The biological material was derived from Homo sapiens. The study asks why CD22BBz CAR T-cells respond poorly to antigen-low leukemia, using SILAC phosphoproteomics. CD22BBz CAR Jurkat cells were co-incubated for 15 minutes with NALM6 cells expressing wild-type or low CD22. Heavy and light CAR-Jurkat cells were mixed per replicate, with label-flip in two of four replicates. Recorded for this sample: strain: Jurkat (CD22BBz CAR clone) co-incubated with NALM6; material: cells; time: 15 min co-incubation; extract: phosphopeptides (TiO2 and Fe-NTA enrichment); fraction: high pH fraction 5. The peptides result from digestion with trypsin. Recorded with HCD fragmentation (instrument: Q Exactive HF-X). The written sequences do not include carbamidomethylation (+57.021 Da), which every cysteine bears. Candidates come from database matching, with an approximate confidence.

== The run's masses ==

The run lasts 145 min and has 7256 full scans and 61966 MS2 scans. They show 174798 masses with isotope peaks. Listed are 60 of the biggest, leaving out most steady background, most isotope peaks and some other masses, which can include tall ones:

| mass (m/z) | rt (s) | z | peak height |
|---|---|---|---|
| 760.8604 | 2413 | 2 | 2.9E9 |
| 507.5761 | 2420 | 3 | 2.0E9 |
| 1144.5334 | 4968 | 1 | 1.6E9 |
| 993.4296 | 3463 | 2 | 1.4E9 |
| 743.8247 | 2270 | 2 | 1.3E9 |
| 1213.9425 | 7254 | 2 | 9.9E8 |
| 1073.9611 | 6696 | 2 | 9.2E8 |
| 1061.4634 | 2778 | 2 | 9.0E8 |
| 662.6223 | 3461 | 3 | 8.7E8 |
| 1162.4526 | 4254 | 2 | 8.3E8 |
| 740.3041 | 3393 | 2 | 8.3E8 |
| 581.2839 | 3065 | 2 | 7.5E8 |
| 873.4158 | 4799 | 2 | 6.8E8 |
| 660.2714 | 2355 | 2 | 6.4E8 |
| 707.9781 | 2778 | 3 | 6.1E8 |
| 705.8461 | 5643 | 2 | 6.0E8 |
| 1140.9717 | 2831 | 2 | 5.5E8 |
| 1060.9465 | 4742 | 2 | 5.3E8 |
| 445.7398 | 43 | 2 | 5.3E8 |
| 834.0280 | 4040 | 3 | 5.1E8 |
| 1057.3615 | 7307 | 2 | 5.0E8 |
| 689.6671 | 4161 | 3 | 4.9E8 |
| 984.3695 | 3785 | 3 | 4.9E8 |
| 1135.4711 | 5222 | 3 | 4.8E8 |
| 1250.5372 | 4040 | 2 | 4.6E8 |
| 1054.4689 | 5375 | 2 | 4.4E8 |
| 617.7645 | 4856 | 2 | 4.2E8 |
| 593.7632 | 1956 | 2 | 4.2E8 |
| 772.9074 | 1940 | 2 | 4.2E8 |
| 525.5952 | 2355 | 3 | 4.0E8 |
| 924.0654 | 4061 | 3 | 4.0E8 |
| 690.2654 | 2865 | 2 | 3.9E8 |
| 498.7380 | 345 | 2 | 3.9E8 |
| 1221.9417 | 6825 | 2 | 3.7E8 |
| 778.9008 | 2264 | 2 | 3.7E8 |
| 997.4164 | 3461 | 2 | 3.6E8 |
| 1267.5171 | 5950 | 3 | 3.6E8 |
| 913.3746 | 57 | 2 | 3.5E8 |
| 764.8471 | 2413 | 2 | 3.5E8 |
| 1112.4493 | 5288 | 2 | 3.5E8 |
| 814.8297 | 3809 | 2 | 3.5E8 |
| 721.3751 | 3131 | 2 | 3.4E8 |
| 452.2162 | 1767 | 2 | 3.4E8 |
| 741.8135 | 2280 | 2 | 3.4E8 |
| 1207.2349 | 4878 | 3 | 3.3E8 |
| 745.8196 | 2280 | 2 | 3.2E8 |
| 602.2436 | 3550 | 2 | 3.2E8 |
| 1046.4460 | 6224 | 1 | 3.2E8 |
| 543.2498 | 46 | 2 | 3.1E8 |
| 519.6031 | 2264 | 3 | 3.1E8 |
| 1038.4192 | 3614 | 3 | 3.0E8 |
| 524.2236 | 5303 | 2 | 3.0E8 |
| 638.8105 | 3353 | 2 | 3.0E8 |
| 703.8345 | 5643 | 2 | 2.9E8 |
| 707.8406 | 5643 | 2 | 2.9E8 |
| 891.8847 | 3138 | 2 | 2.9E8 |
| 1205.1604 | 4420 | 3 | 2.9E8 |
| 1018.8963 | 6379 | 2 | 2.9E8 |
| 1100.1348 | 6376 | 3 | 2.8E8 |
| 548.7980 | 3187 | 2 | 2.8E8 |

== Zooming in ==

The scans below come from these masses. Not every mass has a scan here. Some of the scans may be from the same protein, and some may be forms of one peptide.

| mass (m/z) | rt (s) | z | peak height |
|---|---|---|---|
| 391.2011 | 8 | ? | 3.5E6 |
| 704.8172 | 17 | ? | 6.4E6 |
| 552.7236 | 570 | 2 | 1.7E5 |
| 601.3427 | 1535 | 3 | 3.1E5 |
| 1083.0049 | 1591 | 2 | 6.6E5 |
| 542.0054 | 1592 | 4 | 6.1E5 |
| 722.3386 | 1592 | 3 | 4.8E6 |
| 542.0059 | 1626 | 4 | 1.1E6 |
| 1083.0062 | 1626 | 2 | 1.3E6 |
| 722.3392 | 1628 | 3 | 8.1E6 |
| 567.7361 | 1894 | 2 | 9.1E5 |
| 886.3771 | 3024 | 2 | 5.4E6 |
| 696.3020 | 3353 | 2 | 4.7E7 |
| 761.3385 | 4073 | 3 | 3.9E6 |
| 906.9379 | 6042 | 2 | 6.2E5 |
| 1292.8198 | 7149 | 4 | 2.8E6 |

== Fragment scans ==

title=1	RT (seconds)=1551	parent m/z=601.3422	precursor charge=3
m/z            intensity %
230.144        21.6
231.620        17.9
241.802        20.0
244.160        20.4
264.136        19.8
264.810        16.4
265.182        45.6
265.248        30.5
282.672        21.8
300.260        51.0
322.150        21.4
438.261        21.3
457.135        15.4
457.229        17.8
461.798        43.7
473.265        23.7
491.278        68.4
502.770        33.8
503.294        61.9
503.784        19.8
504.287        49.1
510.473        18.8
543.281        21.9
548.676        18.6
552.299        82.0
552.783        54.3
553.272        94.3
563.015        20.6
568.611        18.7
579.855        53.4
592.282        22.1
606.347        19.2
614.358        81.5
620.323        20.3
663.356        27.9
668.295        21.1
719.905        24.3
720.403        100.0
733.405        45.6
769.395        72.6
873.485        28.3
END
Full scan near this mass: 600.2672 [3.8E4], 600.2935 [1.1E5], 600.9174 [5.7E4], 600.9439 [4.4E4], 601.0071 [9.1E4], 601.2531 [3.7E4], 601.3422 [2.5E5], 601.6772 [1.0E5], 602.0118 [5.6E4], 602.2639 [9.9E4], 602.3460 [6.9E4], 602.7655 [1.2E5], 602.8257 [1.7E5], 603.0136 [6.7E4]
Leading candidate: K[Label:2H(4)]K[Label:2H(4)]PDS[Phospho]PPK[Label:2H(4)]VLEPENK[Label:2H(4)] (confidence 99%)
Peak assignments: {"265.18": "y2", "265.25": "b2", "473.27": "y4-H2O", "491.28": "y4", "579.86": "y10++", "620.32": "y5", "663.36": "y11++", "720.40": "y13-H3PO4++", "733.41": "y6", "769.40": "y13++"}

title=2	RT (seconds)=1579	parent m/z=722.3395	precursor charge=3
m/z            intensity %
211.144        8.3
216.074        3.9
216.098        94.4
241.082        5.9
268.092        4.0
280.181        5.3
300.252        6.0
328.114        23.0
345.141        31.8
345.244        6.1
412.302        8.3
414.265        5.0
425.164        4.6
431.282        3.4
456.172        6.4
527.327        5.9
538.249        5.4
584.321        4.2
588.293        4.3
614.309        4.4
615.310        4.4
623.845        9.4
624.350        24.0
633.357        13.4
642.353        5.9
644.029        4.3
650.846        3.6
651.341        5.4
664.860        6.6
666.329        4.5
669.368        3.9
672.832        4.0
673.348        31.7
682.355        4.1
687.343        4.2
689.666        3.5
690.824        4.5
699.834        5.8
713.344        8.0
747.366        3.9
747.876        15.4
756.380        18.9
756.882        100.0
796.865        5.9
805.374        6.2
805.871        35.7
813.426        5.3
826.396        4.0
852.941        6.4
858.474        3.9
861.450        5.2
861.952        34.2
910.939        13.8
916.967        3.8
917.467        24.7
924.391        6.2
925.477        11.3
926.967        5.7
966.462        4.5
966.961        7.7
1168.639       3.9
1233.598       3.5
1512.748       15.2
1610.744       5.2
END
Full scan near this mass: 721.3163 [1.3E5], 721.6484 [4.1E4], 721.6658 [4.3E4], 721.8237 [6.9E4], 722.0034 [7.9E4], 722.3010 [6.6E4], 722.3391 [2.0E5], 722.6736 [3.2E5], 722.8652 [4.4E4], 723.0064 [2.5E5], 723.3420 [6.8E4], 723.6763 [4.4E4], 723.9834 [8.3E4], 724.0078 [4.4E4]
Leading candidate: SQEPIPDDQK[Label:2H(4)]VS[Phospho]DDDK[Label:2H(4)]EK[Label:2H(4)] (confidence 99%)
Peak assignments: {"211.14": "internal PI", "216.10": "b2", "280.18": "y2", "328.11": "b3-NH3", "345.14": "b3", "412.30": "y3", "425.16": "b4-NH3", "456.17": "internal PDDQ", "527.33": "y4", "538.25": "b5-NH3", "588.29": "internal PDDQK[Label:2H(4)]", "624.35": "y5-H2O", "642.35": "y5", "650.85": "y11-H3PO4++", "690.82": "y11-H2O++", "699.83": "y11++", "713.34": "b13-H3PO4++", "756.88": "y13-H3PO4++", "796.87": "y13-H2O++", "805.87": "y13++", "813.43": "y14-H3PO4++", "826.40": "y7-H3PO4", "861.95": "y15-H3PO4++", "910.94": "y15++", "924.39": "y7", "925.48": "y8-H3PO4", "966.46": "y16-H2O++", "966.96": "y16-H2O++ isotope", "1512.75": "y13-H3PO4", "1610.74": "y13"}

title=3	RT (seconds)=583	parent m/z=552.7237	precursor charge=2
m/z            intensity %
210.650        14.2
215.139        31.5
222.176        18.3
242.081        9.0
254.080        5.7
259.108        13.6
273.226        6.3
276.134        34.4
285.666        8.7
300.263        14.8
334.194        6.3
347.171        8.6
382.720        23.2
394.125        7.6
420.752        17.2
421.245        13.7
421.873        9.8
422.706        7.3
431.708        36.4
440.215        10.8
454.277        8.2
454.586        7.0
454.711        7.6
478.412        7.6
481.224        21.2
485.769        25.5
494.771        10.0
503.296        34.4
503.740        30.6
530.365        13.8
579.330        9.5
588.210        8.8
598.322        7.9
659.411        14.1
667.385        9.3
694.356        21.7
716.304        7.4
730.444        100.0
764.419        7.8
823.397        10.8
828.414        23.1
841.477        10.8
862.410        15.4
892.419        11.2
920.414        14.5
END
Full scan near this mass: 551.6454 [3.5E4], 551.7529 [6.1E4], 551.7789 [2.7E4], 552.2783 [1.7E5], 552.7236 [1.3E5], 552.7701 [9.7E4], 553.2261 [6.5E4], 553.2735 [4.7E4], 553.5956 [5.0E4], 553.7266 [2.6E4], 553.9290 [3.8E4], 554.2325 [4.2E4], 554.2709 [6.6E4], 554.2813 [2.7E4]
Leading candidate: NS[Phospho]EDDELAK[Label:2H(4)] (confidence 90%)
Peak assignments: {"222.18": "y2", "503.74": "precursor-H3PO4++", "579.33": "y5", "694.36": "y6", "823.40": "y7", "892.42": "y8-H3PO4"}

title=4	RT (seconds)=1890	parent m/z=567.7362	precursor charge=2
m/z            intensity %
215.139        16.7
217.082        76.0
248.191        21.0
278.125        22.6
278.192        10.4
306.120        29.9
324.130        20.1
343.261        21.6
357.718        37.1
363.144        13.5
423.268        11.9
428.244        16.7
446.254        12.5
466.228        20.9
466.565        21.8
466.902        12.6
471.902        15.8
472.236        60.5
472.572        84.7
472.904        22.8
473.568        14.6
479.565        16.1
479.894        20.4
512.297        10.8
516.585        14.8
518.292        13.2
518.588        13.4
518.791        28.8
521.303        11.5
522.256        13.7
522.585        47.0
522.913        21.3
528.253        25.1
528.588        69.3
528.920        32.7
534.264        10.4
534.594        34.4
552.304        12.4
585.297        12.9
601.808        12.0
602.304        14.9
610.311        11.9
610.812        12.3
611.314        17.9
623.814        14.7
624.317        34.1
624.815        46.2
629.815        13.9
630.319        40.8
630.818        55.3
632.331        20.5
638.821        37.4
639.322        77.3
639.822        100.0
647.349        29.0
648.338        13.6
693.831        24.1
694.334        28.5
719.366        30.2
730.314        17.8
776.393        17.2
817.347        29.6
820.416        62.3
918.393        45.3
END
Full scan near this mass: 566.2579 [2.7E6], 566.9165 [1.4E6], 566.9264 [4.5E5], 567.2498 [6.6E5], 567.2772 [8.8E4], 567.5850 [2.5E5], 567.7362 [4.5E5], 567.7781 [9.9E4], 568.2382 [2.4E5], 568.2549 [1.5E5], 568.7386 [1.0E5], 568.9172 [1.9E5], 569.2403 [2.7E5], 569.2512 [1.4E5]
Leading candidate: SETSWES[Phospho]PK[Label:2H(4)] (confidence 99%)
Peak assignments: {"217.08": "b2", "248.19": "y2", "446.25": "y4-H3PO4", "632.33": "y5-H3PO4", "719.37": "y6-H3PO4", "730.31": "y5", "817.35": "y6", "820.42": "y7-H3PO4", "918.39": "y7"}

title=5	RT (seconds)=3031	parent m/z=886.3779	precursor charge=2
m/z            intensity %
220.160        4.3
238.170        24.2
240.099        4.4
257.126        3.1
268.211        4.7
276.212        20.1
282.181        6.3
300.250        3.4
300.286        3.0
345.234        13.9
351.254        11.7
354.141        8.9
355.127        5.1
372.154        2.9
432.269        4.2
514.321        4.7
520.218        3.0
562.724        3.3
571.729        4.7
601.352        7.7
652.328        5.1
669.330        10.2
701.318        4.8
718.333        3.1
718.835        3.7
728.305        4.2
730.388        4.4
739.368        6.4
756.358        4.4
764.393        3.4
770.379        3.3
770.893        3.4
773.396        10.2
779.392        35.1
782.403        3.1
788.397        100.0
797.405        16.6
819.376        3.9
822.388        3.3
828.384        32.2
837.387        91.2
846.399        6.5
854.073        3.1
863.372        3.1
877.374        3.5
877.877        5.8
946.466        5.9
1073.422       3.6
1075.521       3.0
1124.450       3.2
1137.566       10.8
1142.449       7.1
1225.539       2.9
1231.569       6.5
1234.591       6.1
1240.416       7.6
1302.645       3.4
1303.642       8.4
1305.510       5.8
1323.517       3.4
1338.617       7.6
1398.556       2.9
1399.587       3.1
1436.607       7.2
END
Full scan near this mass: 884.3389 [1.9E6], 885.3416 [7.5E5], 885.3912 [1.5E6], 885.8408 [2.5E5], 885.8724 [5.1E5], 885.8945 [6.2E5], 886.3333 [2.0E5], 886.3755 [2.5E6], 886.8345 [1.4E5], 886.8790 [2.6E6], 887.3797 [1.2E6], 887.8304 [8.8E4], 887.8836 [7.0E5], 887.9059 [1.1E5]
Leading candidate: R[Label:13C(6)]LS[Phospho]SS[Phospho]ESEESYLSK[Label:2H(4)] (confidence 85%); or R[Label:13C(6)]LS[Phospho]S[Phospho]SESEESYLSK[Label:2H(4)] (confidence 10%)
Peak assignments for the first candidate: {"220.16": "y2-H2O", "238.17": "y2", "276.21": "b2", "345.23": "b3-H3PO4", "351.25": "y3", "432.27": "b4-H3PO4", "514.32": "y4", "601.35": "y5", "728.31": "b6-H3PO4", "730.39": "y6", "837.39": "precursor-H3PO4++", "877.37": "precursor-H2O++", "877.88": "precursor-NH3++", "946.47": "y8", "1073.42": "b9-H3PO4", "1075.52": "y9", "1231.57": "y11-H3PO4", "1240.42": "b10-H2O", "1323.52": "b11-H3PO4", "1398.56": "y12-H3PO4", "1436.61": "b12-H3PO4"}

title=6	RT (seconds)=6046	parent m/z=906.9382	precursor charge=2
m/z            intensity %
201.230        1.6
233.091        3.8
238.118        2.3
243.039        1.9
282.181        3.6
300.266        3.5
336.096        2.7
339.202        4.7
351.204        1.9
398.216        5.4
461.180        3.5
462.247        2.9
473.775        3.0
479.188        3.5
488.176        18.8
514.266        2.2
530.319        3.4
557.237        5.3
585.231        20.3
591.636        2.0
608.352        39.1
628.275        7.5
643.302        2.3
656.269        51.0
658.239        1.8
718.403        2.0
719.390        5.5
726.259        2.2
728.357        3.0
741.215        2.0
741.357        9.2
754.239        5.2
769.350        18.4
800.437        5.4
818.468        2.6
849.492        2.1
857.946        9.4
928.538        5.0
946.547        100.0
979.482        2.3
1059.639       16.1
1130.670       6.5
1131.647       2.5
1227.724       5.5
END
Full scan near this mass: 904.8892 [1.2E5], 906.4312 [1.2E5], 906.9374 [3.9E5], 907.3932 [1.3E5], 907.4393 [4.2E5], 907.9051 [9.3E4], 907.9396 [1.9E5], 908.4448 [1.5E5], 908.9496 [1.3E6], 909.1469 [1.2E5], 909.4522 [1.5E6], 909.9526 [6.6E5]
Leading candidate: [Gln->pyro-Glu]-QGSYS[Phospho]PALPLQPLGGHK (confidence 95%); or [Gln->pyro-Glu]-QGS[Phospho]YSPALPLQPLGGHK (confidence 5%)
Peak assignments for the first candidate: {"282.18": "internal PAL", "336.10": "internal S[Phospho]PA", "339.20": "internal PLQ", "398.22": "y4", "462.25": "internal PLGGH", "473.78": "y9++", "488.18": "b5-H3PO4", "530.32": "y10++", "585.23": "b6-H3PO4", "608.35": "y6", "656.27": "b7-H3PO4", "719.39": "y7-NH3", "754.24": "b7", "769.35": "b8-H3PO4", "849.49": "y8", "857.95": "precursor-H3PO4++", "946.55": "y9", "979.48": "b10-H3PO4", "1059.64": "y10", "1130.67": "y11", "1227.72": "y12"}

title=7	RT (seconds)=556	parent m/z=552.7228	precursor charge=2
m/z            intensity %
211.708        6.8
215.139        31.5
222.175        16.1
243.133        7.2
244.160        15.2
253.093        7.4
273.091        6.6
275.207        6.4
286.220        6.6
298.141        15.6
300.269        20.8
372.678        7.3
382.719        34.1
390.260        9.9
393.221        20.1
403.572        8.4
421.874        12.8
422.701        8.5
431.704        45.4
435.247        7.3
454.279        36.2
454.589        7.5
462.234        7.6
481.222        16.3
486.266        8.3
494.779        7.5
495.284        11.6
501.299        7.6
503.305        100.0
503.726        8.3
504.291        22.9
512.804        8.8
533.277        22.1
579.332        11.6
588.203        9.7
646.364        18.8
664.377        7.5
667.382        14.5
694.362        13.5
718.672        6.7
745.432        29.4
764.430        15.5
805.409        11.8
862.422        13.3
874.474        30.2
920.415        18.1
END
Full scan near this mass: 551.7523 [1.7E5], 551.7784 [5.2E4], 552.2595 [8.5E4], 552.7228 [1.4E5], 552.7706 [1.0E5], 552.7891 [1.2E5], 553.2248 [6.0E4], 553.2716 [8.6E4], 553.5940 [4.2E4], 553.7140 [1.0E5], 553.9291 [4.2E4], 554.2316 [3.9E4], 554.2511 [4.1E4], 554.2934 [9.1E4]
Same precursor as scan 3 and at about the same time. Shared peaks include that scan's y2, y5 and y6.
Leading candidate: NS[Phospho]EDDELAK[Label:2H(4)] (confidence 60%); or anything else (confidence 40%)
Peak assignments: {"222.18": "y2", "503.73": "precursor-H3PO4++", "579.33": "y5", "694.36": "y6"}

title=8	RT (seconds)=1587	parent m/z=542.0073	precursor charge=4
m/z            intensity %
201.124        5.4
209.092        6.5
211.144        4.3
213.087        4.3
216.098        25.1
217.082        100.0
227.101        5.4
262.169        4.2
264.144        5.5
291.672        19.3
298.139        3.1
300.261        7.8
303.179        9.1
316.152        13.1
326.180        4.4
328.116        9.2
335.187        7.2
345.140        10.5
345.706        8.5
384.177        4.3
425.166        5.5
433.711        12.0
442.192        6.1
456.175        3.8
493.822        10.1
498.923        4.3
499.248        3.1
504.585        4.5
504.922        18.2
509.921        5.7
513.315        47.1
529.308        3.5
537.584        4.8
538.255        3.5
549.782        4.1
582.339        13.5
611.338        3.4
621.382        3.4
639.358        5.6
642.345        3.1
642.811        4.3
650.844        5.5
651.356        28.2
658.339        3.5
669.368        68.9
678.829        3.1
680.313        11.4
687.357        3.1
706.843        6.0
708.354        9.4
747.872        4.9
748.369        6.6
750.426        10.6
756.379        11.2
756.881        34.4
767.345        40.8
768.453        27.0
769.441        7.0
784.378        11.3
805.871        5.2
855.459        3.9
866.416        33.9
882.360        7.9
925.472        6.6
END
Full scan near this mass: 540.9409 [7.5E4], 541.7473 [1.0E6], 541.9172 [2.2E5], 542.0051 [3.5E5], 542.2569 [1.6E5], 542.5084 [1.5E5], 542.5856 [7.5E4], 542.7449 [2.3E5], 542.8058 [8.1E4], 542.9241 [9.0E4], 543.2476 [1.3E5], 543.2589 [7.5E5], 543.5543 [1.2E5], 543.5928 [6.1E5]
Same neutral mass as scan 2, at another charge and at about the same time. Shared peaks include that scan's b2, b3, y5 and y13++.
Leading candidate: SQEPIPDDQK[Label:2H(4)]VS[Phospho]DDDK[Label:2H(4)]EK[Label:2H(4)] (confidence 99%)
Peak assignments: {"216.10": "b2", "262.17": "y2-H2O", "328.12": "b3-NH3", "345.14": "b3", "425.17": "b4-NH3", "442.19": "b4", "456.18": "internal PDDQ", "537.58": "y13+++", "538.26": "b5-NH3", "642.35": "y5", "650.84": "y11-H3PO4++", "687.36": "internal PDDQK[Label:2H(4)]V", "708.35": "y12-H3PO4++", "756.88": "y13-H3PO4++", "805.87": "y13++", "925.47": "y8-H3PO4"}

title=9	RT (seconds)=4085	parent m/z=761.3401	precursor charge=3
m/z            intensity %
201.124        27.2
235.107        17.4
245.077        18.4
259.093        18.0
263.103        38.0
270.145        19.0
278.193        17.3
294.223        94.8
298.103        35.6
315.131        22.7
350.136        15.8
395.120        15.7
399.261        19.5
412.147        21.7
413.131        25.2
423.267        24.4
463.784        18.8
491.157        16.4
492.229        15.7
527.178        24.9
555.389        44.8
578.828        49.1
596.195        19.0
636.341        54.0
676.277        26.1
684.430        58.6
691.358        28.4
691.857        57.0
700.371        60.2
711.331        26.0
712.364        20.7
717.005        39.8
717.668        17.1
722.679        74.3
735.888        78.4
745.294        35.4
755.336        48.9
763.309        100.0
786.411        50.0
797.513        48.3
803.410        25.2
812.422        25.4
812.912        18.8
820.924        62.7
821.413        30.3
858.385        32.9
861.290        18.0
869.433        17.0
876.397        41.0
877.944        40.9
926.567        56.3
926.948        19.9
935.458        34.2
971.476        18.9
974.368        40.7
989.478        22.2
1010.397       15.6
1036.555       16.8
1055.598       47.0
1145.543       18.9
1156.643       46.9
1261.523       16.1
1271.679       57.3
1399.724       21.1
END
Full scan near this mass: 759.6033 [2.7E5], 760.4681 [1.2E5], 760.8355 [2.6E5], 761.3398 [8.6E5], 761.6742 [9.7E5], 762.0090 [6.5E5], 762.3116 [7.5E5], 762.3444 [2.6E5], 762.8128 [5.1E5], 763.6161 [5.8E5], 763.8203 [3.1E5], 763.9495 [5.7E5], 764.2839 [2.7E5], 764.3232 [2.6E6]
Leading candidate: QGEDNS[Phospho]TAQDTEELEK[Label:2H(4)]EIR[Label:13C(6)] (confidence 95%)
Peak assignments: {"245.08": "internal ED", "259.09": "internal EE", "278.19": "y4++", "294.22": "y2", "298.10": "b3-NH3", "315.13": "b3", "399.26": "y6++", "412.15": "b4-H2O", "413.13": "b4-NH3", "423.27": "y3", "463.78": "y7++", "527.18": "b5-NH3", "555.39": "y4", "578.83": "y9++", "636.34": "y10++", "684.43": "y5", "691.36": "y11-H2O++", "691.86": "y11-NH3++", "700.37": "y11++", "735.89": "y12++", "755.34": "precursor-H2O+++", "786.41": "y13++", "797.51": "y6", "820.92": "y14-H3PO4++", "877.94": "y15-H3PO4++", "926.57": "y7", "935.46": "y16-H3PO4++", "1055.60": "y8", "1156.64": "y9", "1271.68": "y10", "1399.72": "y11"}

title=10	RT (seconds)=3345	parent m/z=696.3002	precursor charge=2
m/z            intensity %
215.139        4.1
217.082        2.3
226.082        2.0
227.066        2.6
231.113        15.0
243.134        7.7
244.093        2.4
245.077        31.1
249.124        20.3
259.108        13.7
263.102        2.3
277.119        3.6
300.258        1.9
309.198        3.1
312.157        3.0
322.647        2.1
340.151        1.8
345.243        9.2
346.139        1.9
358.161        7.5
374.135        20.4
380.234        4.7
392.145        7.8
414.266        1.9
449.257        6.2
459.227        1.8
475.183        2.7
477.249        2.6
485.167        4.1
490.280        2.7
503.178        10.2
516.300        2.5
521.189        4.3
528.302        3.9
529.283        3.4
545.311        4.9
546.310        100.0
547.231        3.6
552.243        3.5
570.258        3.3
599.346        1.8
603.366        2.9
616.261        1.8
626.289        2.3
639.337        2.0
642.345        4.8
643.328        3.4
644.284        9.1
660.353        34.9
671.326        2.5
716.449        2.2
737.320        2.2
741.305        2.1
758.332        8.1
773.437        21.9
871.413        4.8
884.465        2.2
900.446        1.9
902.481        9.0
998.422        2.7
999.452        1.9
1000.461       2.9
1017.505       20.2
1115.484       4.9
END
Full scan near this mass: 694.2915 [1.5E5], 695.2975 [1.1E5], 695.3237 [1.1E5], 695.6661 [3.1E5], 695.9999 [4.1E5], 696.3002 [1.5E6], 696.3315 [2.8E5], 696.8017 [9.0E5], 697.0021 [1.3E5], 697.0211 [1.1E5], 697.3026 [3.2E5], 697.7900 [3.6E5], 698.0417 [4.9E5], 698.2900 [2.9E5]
Leading candidate: EFDELNPS[Phospho]AQR[Label:13C(6)] (confidence 99%)
Peak assignments: {"215.14": "internal EL-CO", "217.08": "internal DE-CO", "227.07": "internal DE-H2O", "243.13": "internal EL", "245.08": "internal DE", "249.12": "a2", "259.11": "b2-H2O", "263.10": "internal FD", "277.12": "b2", "309.20": "y2", "322.65": "y5++", "340.15": "internal DEL-H2O", "358.16": "internal DEL", "374.14": "b3-H2O", "380.23": "y3", "392.15": "b3", "449.26": "y4-H3PO4", "503.18": "b4-H2O", "521.19": "b4", "546.31": "y5-H3PO4", "547.23": "y4", "616.26": "b5-H2O", "644.28": "y5", "660.35": "y6-H3PO4", "741.31": "y6-NH3", "758.33": "y6", "773.44": "y7-H3PO4", "871.41": "y7", "902.48": "y8-H3PO4", "1000.46": "y8", "1017.51": "y9-H3PO4", "1115.48": "y9"}

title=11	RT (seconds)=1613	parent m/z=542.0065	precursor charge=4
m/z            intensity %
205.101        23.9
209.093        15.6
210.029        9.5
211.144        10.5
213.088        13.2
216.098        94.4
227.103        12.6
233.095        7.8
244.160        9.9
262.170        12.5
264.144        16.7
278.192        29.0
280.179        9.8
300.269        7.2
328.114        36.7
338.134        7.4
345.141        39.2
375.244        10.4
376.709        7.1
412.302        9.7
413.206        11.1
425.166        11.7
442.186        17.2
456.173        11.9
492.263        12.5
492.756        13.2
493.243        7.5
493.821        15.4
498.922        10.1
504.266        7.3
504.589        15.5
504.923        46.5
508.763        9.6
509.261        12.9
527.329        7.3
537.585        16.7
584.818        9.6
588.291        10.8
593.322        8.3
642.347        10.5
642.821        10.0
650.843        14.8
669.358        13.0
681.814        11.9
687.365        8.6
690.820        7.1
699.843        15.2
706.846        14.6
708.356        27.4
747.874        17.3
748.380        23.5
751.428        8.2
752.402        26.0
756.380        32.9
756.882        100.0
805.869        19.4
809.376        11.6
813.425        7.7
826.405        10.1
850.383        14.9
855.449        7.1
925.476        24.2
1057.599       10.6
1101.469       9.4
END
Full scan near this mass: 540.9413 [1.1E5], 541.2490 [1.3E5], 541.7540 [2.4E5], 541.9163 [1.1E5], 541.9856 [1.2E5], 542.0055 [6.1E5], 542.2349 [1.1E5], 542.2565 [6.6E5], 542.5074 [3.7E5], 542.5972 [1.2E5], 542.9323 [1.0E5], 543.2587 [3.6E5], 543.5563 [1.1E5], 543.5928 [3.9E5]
Same neutral mass as scan 2, at another charge. Shared peaks include scan 2's b2, b3, y2, y3, y4, y5, y11++ and y13++.
Leading candidate: SQEPIPDDQK[Label:2H(4)]VS[Phospho]DDDK[Label:2H(4)]EK[Label:2H(4)] (confidence 99%)
Peak assignments: {"209.09": "internal EP-H2O", "211.14": "internal PI", "213.09": "internal PD", "216.10": "b2", "227.10": "internal EP", "262.17": "y2-H2O", "280.18": "y2", "328.11": "b3-NH3", "345.14": "b3", "412.30": "y3", "425.17": "b4-NH3", "442.19": "b4", "456.17": "internal PDDQ", "527.33": "y4", "537.59": "y13+++", "588.29": "internal PDDQK[Label:2H(4)]", "593.32": "y10-H3PO4++", "642.35": "y5", "650.84": "y11-H3PO4++", "687.37": "internal PDDQK[Label:2H(4)]V", "690.82": "y11-H2O++", "699.84": "y11++", "708.36": "y12-H3PO4++", "756.88": "y13-H3PO4++", "805.87": "y13++", "813.43": "y14-H3PO4++", "826.41": "y7-H3PO4", "925.48": "y8-H3PO4", "1057.60": "y9-H3PO4"}

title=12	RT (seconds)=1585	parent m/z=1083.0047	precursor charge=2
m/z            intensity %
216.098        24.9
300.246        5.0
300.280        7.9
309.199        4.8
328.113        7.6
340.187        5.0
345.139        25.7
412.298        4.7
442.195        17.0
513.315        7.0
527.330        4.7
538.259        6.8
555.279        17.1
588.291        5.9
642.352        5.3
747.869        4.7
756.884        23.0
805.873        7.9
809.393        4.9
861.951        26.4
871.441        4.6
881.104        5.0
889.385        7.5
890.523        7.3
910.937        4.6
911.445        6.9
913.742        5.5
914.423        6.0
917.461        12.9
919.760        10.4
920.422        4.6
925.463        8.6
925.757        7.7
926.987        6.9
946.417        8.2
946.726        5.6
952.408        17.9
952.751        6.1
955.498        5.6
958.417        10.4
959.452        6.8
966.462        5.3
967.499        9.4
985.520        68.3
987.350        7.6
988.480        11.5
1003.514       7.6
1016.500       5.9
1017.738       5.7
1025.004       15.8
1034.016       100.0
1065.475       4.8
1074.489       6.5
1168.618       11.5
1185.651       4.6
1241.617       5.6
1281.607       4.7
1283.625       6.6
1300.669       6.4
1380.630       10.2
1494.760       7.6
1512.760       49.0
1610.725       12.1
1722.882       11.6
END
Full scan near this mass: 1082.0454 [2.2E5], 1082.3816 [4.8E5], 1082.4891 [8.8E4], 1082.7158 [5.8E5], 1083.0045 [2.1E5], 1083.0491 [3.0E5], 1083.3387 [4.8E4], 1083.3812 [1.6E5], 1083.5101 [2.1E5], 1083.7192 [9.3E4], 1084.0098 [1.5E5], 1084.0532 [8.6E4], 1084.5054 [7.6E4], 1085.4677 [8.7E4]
The same neutral mass as scan 2, at another charge and at about the same time. The peaks in common include that scan's b2, b3, y3, y4, y5, y13, y13++ and y15++.
Leading candidate: SQEPIPDDQK[Label:2H(4)]VS[Phospho]DDDK[Label:2H(4)]EK[Label:2H(4)] (confidence 99%)
Peak assignments: {"216.10": "b2", "328.11": "b3-NH3", "340.19": "internal EPI", "345.14": "b3", "412.30": "y3", "442.20": "b4", "527.33": "y4", "538.26": "b5-NH3", "555.28": "b5", "588.29": "internal PDDQK[Label:2H(4)]", "642.35": "y5", "756.88": "y13-H3PO4++", "805.87": "y13++", "861.95": "y15-H3PO4++", "910.94": "y15++", "911.45": "y15++ isotope", "925.46": "y8-H3PO4", "966.46": "y16-H2O++", "1034.02": "precursor-H3PO4++", "1074.49": "precursor-NH3++", "1185.65": "y10-H3PO4", "1241.62": "b11", "1283.63": "y10", "1300.67": "y11-H3PO4", "1380.63": "y11-H2O", "1512.76": "y13-H3PO4", "1610.73": "y13", "1722.88": "y15-H3PO4"}

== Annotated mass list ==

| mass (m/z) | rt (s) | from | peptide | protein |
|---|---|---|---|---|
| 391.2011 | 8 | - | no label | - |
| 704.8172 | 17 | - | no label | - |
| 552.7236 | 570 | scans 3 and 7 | NS[Phospho]EDDELAK[Label:2H(4)] | RSF1 |
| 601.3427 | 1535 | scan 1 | K[Label:2H(4)]K[Label:2H(4)]PDS[Phospho]PPK[Label:2H(4)]VLEPENK[Label:2H(4)] | RSF1 |
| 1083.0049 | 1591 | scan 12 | SQEPIPDDQK[Label:2H(4)]VS[Phospho]DDDK[Label:2H(4)]EK[Label:2H(4)] | MTDH |
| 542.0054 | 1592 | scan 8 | SQEPIPDDQK[Label:2H(4)]VS[Phospho]DDDK[Label:2H(4)]EK[Label:2H(4)] | MTDH |
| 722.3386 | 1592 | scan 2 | SQEPIPDDQK[Label:2H(4)]VS[Phospho]DDDK[Label:2H(4)]EK[Label:2H(4)] | MTDH |
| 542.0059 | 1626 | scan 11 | SQEPIPDDQK[Label:2H(4)]VS[Phospho]DDDK[Label:2H(4)]EK[Label:2H(4)] | MTDH |
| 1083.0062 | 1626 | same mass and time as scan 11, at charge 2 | SQEPIPDDQK[Label:2H(4)]VS[Phospho]DDDK[Label:2H(4)]EK[Label:2H(4)] | MTDH |
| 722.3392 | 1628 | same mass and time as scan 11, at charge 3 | SQEPIPDDQK[Label:2H(4)]VS[Phospho]DDDK[Label:2H(4)]EK[Label:2H(4)] | MTDH |
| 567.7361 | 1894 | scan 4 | SETSWES[Phospho]PK[Label:2H(4)] | MTDH |
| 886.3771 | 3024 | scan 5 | R[Label:13C(6)]LS[Phospho]SS[Phospho]ESEESYLSK[Label:2H(4)] (site uncertain) | RSF1 |
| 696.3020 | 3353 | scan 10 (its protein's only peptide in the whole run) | EFDELNPS[Phospho]AQR[Label:13C(6)] | ATP2A2 (rests on one peptide) |
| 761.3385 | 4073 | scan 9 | QGEDNS[Phospho]TAQDTEELEK[Label:2H(4)]EIR[Label:13C(6)] | MTDH |
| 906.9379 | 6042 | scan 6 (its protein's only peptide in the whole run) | [Gln->pyro-Glu]-QGSYS[Phospho]PALPLQPLGGHK (site uncertain) | C15orf39 (rests on one peptide) |
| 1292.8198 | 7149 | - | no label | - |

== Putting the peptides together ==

- Scans 1, 3 and 5: 3 peptides of Remodeling and spacing factor 1 (RSF1, Q96T23). These scans cover residues 744-758 and 1243-1265 of its 1441 residues. Scan 7 may belong here too.
- Scans 2, 4, 8, 9, 11 and 12: 3 peptides of Protein LYRIC (MTDH, Q86UE4). These scans cover residues 415-432, 452-470 and 562-570 of its 582 residues.